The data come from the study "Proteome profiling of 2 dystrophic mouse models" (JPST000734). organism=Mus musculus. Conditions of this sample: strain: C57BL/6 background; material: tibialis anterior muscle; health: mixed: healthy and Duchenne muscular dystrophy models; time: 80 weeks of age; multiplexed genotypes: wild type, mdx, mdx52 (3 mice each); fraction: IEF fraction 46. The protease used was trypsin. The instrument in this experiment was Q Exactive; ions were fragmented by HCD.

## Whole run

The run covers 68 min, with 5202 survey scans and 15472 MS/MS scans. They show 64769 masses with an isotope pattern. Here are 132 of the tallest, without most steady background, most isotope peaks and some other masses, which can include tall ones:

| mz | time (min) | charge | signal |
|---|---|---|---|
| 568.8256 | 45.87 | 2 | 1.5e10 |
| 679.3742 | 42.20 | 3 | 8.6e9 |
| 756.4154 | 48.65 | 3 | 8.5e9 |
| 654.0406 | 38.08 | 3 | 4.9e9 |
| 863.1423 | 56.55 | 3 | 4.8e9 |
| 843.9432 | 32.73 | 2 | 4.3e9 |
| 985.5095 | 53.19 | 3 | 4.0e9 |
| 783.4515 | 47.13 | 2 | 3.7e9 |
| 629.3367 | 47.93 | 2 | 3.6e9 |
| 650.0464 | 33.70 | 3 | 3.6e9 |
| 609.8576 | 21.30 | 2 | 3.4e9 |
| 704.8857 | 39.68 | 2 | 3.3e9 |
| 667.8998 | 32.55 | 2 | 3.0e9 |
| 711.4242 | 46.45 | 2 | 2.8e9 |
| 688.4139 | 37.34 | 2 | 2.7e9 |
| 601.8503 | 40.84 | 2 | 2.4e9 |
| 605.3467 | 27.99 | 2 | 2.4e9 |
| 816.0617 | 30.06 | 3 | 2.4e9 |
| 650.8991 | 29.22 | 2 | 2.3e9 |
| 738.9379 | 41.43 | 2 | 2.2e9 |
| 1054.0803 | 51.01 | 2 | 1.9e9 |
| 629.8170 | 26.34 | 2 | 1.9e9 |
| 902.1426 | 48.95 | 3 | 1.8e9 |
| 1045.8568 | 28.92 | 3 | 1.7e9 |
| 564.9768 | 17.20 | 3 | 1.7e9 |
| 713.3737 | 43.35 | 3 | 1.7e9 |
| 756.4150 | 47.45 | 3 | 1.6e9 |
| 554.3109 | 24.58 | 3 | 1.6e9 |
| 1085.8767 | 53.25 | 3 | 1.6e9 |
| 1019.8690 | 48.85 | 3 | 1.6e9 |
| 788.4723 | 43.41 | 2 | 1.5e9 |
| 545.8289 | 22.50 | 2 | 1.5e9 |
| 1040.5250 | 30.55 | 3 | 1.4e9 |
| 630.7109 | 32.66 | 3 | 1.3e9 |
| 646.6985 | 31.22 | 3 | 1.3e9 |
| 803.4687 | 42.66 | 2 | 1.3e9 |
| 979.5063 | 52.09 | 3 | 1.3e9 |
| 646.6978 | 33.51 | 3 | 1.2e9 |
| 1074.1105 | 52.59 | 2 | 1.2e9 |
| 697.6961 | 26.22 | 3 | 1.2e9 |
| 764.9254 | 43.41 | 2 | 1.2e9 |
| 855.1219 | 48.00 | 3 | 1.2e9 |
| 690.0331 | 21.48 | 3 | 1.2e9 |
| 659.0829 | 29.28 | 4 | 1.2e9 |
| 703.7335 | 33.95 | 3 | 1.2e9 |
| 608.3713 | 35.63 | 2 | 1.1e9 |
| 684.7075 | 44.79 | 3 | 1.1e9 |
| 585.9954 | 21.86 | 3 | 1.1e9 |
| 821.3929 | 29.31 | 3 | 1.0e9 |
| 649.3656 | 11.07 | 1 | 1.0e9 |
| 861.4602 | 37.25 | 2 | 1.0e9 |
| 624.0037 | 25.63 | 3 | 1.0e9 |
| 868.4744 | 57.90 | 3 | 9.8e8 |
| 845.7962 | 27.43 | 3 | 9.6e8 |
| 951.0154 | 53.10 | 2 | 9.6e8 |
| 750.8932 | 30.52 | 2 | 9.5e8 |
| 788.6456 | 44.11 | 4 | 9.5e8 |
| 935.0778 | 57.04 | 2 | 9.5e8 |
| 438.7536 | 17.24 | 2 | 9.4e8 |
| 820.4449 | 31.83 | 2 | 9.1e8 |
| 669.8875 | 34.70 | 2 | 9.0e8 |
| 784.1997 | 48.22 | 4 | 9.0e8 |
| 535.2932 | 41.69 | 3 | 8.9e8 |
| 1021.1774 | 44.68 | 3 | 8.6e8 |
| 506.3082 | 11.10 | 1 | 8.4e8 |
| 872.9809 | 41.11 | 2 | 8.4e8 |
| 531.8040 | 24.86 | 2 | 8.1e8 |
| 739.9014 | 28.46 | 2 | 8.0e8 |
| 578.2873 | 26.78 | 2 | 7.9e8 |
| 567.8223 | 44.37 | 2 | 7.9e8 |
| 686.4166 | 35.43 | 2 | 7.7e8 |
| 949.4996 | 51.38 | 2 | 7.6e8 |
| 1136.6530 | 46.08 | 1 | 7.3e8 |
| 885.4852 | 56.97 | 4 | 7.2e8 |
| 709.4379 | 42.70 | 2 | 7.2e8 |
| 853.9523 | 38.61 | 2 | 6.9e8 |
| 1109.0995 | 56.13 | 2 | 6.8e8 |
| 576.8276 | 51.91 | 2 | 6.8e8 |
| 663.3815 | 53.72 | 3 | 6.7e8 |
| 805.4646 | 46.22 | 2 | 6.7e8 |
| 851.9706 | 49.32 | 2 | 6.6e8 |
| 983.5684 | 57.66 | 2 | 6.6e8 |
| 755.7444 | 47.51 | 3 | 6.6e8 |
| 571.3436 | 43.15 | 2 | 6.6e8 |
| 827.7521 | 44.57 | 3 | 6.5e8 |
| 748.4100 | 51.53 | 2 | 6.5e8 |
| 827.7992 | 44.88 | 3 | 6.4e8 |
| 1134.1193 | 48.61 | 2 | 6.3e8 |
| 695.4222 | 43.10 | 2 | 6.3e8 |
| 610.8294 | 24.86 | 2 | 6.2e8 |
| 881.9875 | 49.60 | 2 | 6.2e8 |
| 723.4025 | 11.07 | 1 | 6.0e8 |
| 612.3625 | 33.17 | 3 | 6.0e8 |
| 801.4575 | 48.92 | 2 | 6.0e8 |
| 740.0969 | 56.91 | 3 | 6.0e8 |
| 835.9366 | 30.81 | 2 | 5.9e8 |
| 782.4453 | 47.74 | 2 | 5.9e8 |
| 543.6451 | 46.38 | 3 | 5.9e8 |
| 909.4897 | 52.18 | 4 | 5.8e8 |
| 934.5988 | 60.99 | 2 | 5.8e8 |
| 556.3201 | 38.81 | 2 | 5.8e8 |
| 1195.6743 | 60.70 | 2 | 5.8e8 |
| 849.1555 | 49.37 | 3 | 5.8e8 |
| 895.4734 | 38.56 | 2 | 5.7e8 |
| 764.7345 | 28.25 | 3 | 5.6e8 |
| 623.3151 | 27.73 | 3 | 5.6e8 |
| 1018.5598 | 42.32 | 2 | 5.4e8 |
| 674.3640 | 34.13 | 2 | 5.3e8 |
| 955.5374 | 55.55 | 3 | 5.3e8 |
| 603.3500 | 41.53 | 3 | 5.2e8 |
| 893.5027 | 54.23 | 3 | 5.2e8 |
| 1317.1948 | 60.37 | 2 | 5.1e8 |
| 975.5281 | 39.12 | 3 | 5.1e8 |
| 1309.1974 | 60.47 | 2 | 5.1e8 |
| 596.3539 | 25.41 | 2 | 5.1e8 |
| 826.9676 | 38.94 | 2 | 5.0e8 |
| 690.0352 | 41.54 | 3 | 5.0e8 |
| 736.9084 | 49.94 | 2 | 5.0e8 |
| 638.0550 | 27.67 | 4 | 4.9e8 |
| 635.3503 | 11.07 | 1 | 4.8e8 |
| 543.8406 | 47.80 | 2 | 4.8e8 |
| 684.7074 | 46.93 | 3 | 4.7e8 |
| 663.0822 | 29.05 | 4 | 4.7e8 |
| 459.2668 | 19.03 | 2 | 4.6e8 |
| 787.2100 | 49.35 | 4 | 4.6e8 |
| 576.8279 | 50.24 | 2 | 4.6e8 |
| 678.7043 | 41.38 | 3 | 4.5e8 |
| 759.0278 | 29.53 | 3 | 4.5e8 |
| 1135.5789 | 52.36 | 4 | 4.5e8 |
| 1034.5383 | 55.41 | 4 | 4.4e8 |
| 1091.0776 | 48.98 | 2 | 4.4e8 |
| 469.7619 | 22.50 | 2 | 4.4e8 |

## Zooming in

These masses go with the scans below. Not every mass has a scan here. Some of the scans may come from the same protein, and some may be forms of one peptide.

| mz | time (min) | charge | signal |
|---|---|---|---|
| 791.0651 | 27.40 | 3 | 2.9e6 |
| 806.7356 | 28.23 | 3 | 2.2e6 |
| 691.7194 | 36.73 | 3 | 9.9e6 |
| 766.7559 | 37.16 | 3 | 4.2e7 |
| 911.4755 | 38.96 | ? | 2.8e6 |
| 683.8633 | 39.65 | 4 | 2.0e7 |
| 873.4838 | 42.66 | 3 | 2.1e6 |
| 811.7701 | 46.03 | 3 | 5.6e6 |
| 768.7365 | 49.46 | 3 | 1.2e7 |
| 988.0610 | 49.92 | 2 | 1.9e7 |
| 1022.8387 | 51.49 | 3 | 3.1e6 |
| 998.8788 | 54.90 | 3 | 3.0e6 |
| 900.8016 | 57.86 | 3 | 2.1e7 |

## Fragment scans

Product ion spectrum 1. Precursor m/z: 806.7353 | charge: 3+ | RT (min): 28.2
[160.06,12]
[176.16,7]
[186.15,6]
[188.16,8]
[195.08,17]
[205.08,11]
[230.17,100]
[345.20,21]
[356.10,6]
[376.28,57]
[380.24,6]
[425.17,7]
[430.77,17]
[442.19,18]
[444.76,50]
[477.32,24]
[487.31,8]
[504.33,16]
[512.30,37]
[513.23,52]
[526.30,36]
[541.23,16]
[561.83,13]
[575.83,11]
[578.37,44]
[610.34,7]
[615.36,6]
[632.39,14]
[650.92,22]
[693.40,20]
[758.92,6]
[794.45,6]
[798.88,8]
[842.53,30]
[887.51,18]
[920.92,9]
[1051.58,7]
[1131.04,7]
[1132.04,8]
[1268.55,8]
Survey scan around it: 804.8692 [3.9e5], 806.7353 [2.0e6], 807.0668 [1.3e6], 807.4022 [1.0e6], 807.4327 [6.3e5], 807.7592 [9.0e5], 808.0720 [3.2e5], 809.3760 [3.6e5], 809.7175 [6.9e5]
What each peak is: y1 376.28, y2 477.32, y3 578.37, y4 693.40, y5 794.45, y9 1268.55, b1 345.20, b3²⁺ 380.24, b4²⁺ 444.76, b5 1051.58, b5²⁺ 526.30, b6²⁺ 575.83, b12²⁺ 920.92, cleaved tag 230.17
Ranked matches:
* (tmt)-DK(tmt)GEYVC(cam)D(-h2o)C(cam)GTDTTK(tmt) 0.85

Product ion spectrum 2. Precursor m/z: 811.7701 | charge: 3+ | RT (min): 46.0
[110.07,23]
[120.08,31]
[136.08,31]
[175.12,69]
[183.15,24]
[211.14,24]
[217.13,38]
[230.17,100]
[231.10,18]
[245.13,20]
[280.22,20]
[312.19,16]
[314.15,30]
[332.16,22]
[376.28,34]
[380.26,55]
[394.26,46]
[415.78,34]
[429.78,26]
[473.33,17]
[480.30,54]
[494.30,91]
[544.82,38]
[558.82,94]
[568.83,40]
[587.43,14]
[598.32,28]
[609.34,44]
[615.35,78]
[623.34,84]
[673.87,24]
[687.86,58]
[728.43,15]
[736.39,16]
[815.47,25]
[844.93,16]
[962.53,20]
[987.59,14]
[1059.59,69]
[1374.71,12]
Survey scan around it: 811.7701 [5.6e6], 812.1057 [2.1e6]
What each peak is: y1 175.12, y5 615.35, y6 728.43, y7 815.47, y8 962.53, y9 1059.59, b1 587.43, b3²⁺ 394.26, b4²⁺ 429.78, b5 987.59, b5²⁺ 494.30, b6²⁺ 558.82, b7²⁺ 623.34, b8 1374.71, b8²⁺ 687.86, b9²⁺ 736.39, y5-NH3 598.32, b11-NH3²⁺ 844.93, internal-LP-CO 183.15, internal-LP 211.14, internal-PF-CO 217.13, internal-TE 231.10, internal-PF 245.13, internal-PLT 312.19, internal-PFS-H2O 314.15, internal-PFS 332.16, imm F 120.08, cleaved tag 230.17
Ranked matches:
* (tmt)-K(tmt)GE(me)AEEEEPFSLPLTER 0.90

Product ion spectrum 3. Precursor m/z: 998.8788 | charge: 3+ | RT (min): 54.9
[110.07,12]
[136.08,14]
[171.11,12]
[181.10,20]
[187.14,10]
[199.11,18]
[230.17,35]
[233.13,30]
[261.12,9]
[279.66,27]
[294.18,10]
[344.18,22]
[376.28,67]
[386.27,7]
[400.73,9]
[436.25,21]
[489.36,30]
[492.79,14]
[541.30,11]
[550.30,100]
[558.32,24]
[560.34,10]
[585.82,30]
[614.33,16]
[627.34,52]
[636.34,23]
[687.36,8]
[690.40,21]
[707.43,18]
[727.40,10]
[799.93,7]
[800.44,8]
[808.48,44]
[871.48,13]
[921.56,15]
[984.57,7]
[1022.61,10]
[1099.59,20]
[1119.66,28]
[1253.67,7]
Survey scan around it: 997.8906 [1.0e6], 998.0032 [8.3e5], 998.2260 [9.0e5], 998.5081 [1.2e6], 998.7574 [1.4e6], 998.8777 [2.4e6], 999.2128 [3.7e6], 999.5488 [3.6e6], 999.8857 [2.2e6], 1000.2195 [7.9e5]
What each peak is: y1 376.28, y2 489.36, y3 707.43, y4 808.48, y5 921.56, y6 1022.61, y7 1119.66, y7²⁺ 560.34, b1 386.27, b3 558.32, b3²⁺ 279.66, b4 687.36, b4²⁺ 344.18, b5 800.44, b5²⁺ 400.73, b6 871.48, b6²⁺ 436.25, b7 984.57, b7²⁺ 492.79, b8 1099.59, b8²⁺ 550.30, b9²⁺ 585.82, b10²⁺ 636.34, b3-NH3 541.30, b10-H2O 1253.67, b10-H2O²⁺ 627.34, b12-H2O²⁺ 727.40, internal-PT-CO 171.11, internal-PT-H2O 181.10, internal-PT 199.11, internal-PY-CO 233.13, internal-PY 261.12, imm Y 136.08, cleaved tag 230.17
Ranked matches:
* (tmt)-RGDEIALDATISGSPYPTITW(diox)IK(tmt) 0.90

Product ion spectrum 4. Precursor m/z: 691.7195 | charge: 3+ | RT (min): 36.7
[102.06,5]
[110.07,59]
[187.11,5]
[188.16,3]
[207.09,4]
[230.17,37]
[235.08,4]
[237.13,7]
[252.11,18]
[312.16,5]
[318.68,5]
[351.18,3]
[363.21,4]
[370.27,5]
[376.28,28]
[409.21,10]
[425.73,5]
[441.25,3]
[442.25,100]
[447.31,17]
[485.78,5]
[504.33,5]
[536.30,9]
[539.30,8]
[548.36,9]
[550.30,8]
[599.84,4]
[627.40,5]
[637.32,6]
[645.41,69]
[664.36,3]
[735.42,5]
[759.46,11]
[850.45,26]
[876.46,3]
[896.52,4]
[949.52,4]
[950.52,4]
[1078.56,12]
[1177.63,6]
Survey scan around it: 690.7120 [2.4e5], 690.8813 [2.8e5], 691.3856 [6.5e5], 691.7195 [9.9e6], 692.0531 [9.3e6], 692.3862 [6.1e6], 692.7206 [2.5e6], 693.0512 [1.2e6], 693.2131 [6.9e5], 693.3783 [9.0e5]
What each peak is: y1 376.28, y2 447.31, y3 548.36, y4 645.41, y5 759.46, y6 896.52, b2 442.25, b3 539.30, b5 735.42, b6 850.45, b7 949.52, b8 1078.56, b9 1177.63, y4-H2O 627.40, internal-VH 237.13, internal-HN 252.11, internal-PVD 312.16, internal-VHN 351.18, internal-DPPV 409.21, internal-PPVDVE 637.32, imm E 102.06, imm H 110.07, cleaved tag 230.17, b7+i 950.52
Ranked matches:
* (tmt)-PDPPVDVEVHNPTAK(tmt) 0.99

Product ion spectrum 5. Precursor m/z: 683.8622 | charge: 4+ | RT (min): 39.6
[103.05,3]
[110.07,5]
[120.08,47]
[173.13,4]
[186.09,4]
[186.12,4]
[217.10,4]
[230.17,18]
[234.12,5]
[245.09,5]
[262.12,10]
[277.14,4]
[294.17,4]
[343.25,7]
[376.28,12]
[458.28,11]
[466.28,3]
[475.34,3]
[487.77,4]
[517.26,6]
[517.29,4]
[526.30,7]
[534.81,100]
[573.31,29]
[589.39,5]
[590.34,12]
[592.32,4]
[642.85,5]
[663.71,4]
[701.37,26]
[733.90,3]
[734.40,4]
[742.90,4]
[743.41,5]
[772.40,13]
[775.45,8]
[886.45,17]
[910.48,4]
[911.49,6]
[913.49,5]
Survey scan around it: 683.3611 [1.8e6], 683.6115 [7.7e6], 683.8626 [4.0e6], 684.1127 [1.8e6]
What each peak is: y1 376.28, y2 475.34, y3 589.39, y5 775.45, y6²⁺ 466.28, y7²⁺ 534.81, y8²⁺ 592.32, y9²⁺ 642.85, y11²⁺ 742.90, b1 343.25, b2 458.28, b3 573.31, b4 701.37, b5 772.40, b6 886.45, y7-NH3²⁺ 526.30, y11-H2O²⁺ 733.90, internal-AN 186.09, internal-NF-CO 234.12, internal-NF 262.12, internal-HR 294.17, imm H 110.07, imm F 120.08, cleaved tag 230.17, y11-H2O²⁺+i 734.40, y11²⁺+i 743.41
Ranked matches:
* (tmt)-LDDQANFNVSLTN(deam)HRGENVK(tmt) with an M+2 precursor 0.90

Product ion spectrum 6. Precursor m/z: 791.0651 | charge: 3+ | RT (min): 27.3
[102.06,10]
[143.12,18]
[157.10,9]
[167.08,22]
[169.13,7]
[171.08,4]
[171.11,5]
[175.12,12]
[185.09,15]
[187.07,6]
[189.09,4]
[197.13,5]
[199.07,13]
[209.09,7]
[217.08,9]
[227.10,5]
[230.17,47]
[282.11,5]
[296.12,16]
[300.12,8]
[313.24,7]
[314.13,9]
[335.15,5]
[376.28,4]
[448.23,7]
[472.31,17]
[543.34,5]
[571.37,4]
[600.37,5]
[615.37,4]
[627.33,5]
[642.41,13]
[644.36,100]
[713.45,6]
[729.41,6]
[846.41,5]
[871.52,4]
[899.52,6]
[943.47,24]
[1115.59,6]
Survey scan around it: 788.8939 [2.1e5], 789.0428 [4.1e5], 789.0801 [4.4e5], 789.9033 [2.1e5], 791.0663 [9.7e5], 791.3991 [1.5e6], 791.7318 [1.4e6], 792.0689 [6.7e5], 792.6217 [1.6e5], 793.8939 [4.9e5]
What each peak is: y1 175.12, y2 335.15, y3 448.23, y5 644.36, y7 846.41, y8 943.47, b2 171.11, b4 642.41, b5 713.45, b7 899.52, b9 1115.59, y5-NH3 627.33, a2 143.12, a7 871.52, internal-PS-CO 157.10, internal-PS-H2O 167.08, internal-PV-CO 169.13, internal-PS 185.09, internal-GE 187.07, internal-ES-CO 189.09, internal-PV 197.13, internal-ES-H2O 199.07, internal-EP-H2O 209.09, internal-ES 217.08, internal-EP 227.10, internal-PSD-H2O 282.11, internal-SEP-H2O 296.12, internal-PSD 300.12, internal-SEP 314.13, internal-NK(tmt) 472.31, internal-NK(tmt)A 543.34, internal-VNK(tmt) 571.37, internal-NK(tmt)AG 600.37, internal-K(tmt)AGE 615.37, imm E 102.06, cleaved tag 230.17
Ranked matches:
* AVNK(tmt)AGESEPSEPSDPVLC(cam)R 0.99

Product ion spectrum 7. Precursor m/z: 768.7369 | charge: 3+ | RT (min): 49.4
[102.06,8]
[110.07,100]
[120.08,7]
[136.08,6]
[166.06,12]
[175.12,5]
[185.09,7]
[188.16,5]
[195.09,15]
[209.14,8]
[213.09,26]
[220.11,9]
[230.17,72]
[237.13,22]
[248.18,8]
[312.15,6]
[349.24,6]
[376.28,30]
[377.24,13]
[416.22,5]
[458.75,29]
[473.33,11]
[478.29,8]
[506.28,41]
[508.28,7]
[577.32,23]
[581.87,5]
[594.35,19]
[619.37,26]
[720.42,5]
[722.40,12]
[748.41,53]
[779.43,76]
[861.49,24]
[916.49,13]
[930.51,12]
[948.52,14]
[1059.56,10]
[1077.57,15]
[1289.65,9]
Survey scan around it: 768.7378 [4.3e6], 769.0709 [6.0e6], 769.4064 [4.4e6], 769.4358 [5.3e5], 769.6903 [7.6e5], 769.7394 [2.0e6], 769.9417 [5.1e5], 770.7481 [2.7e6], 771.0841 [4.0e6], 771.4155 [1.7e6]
What each peak is: y1 376.28, y2 594.35, y3 722.40, y4 779.43, y5 916.49, y5²⁺ 458.75, y6²⁺ 508.28, b1 377.24, b2 506.28, b3 619.37, b4 748.41, b5 861.49, b6 948.52, b7 1077.57, b9 1289.65, y2-NH3 577.32, b6-H2O 930.51, b7-H2O 1059.56, a1 349.24, a2 478.29, a4 720.42, internal-PD-CO 185.09, internal-HG 195.09, internal-VH-CO 209.14, internal-PD 213.09, internal-VH 237.13, internal-PDV 312.15, imm E 102.06, imm H 110.07, imm F 120.08, cleaved tag 230.17
Ranked matches:
* (tmt)-FEIELSEPDVHGQW(diox)K(tmt) 0.90

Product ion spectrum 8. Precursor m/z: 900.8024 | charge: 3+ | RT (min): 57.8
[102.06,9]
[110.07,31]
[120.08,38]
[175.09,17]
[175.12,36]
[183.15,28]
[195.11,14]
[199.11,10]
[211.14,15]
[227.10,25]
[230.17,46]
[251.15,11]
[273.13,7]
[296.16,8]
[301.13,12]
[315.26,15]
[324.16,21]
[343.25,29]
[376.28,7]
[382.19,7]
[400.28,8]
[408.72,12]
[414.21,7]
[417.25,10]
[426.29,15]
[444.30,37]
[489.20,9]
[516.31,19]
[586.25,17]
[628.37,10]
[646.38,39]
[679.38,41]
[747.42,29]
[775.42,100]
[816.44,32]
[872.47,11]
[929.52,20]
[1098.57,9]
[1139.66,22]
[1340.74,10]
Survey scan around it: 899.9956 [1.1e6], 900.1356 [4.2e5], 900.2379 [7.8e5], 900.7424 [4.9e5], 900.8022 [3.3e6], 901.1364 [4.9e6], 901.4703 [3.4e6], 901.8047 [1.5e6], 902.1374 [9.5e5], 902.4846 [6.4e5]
What each peak is: y1 175.12, y3 417.25, y4 516.31, y5 679.38, y6 816.44, y6²⁺ 408.72, y7 929.52, y9 1139.66, y12 1340.74, b1 343.25, b2 444.30, b3 646.38, b4 775.42, b5 872.47, b7 1098.57, b2-H2O 426.29, b3-H2O 628.37, a1 315.26, a4 747.42, internal-PI-CO 183.15, internal-PP 195.11, internal-EP-CO 199.11, internal-PI 211.14, internal-EP 227.10, internal-LH 251.15, internal-HY-CO 273.13, internal-HY 301.13, internal-EPP 324.16, internal-LHY 414.21, internal-PEFD 489.20, internal-PPEFD 586.25, imm E 102.06, imm H 110.07, imm F 120.08, cleaved tag 230.17
Ranked matches:
* (tmt)-LTW(ox)EPPEFDGGSPILHYVLER 0.90

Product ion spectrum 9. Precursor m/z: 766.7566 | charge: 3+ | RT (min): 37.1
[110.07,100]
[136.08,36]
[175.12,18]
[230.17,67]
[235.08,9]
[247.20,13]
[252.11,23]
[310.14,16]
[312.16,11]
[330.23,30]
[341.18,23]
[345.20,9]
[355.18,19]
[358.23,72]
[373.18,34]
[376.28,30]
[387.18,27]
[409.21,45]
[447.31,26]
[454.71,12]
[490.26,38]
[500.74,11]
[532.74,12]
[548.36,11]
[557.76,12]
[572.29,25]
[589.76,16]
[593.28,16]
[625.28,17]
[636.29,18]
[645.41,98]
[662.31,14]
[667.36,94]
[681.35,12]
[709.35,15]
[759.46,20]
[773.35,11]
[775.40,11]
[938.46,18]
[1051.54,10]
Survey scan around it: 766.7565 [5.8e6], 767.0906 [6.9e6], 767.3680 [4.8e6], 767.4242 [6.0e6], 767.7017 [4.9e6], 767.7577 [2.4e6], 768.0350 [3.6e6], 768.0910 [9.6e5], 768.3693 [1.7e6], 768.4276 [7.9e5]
Relative to scan 4, the neutral mass is about 225.11 Da heavier. Shared peaks include that scan's y1, y2, y3, y4 and y5. Shifted by that mass: scan 4's b2 to 667.36 (b4 here).
What each peak is: y1 376.28, y2 447.31, y3 548.36, y4 645.41, y5 759.46, b1 358.23, b4 667.36, a1 330.23, internal-HN 252.11, internal-PPD 310.14, internal-PVD 312.16, internal-DPPV 409.21, imm H 110.07, cleaved tag 230.17
Ranked matches:
* (tmt)-QPPDPPVDVEVHNPTAK(tmt) 0.90

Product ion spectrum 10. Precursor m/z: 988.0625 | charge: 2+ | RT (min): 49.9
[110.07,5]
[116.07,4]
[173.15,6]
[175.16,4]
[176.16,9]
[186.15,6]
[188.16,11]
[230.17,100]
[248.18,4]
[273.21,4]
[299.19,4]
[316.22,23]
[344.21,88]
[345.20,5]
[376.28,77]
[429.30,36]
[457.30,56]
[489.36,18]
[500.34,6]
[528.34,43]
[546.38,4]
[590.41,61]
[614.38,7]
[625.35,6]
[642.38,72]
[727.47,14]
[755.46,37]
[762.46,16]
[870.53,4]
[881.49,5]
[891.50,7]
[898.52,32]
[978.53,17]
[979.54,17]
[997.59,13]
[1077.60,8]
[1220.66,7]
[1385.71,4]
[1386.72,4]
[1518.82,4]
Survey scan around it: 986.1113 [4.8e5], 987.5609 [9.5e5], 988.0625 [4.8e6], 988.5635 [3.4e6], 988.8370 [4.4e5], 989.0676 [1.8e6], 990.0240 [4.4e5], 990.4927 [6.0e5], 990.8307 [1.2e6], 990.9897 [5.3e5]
What each peak is: y1 376.28, y2 489.36, y3 590.41, y5 762.46, y6 891.50, y7 978.53, y8 1077.60, y9 1220.66, y12 1518.82, b1 344.21, b2 457.30, b3 528.34, b4 642.38, b5 755.46, b6 898.52, b7 997.59, b11 1385.71, b4-NH3 625.35, b6-NH3 881.49, a1 316.22, a2 429.30, a3 500.34, a4 614.38, a5 727.47, a6 870.53, precursor-NH3²⁺ 979.54, cleaved tag 230.17, b11+i 1386.72
Ranked matches:
* (tmt)-NLANLE(me)VSEGDTIK(tmt) 0.90

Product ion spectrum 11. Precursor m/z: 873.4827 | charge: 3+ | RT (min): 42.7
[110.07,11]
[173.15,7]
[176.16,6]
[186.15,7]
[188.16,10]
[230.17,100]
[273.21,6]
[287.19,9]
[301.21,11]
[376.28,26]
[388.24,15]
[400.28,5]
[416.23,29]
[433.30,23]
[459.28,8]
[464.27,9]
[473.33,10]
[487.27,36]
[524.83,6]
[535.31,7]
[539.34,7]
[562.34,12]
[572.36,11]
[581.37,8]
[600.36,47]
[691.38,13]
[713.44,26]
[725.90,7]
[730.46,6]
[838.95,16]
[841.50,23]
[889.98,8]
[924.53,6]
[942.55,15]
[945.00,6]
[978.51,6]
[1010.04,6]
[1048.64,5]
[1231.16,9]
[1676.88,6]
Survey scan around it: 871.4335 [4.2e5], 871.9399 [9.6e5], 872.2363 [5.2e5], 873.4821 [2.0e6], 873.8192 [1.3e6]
What each peak is: y1 376.28, y2 433.30, y3 562.34, y4 691.38, y5 1048.64, y5²⁺ 524.83, y6²⁺ 581.37, y8²⁺ 725.90, y10 1676.88, y10²⁺ 838.95, y13²⁺ 1010.04, b1 287.19, b2 416.23, b3 487.27, b4 600.36, b5 713.44, b6 841.50, b7 942.55, y6-H2O²⁺ 572.36, y12-NH3²⁺ 945.00, b7-H2O 924.53, a2 388.24, a3 459.28, cleaved tag 230.17
Ranked matches:
* (tmt)-GEALLQTPEC(cam)EIK(tmt)EEGK(tmt) 0.99

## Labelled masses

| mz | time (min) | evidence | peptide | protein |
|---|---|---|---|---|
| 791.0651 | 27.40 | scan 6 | AVNK(tmt)AGESEPSEPSDPVLC(cam)R | Ttn |
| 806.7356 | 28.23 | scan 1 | (tmt)-DK(tmt)GEYVC(cam)D(-h2o)C(cam)GTDTTK(tmt) | Ttn |
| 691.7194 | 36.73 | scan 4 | (tmt)-PDPPVDVEVHNPTAK(tmt) | Ttn |
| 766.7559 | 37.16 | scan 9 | (tmt)-QPPDPPVDVEVHNPTAK(tmt) | Ttn |
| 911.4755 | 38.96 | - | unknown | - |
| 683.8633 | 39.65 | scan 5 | (tmt)-LDDQANFNVSLTN(deam)HRGENVK(tmt) with an M+2 precursor | Ttn |
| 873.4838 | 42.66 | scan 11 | (tmt)-GEALLQTPEC(cam)EIK(tmt)EEGK(tmt) | Ttn |
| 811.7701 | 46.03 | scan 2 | (tmt)-K(tmt)GE(me)AEEEEPFSLPLTER | Ttn |
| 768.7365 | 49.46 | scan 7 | (tmt)-FEIELSEPDVHGQW(diox)K(tmt) | Ttn |
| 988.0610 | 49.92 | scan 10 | (tmt)-NLANLE(me)VSEGDTIK(tmt) | Ttn |
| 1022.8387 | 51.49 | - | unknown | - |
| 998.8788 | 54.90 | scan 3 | (tmt)-RGDEIALDATISGSPYPTITW(diox)IK(tmt) | Ttn |
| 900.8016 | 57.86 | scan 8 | (tmt)-LTW(ox)EPPEFDGGSPILHYVLER | Ttn |

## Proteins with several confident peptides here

- Scans 1, 2, 3, 4, 5, 6, 7, 8, 9, 10 and 11: 11 peptides of Titin (Ttn, A2ASS6). These scans cover residues 13516-13530, 13559-13573, 13932-13948, 14257-14270, 14492-14511, 15848-15867, 16287-16307, 16367-16383, 16482-16504 and 16526-16542 of its 35213 residues.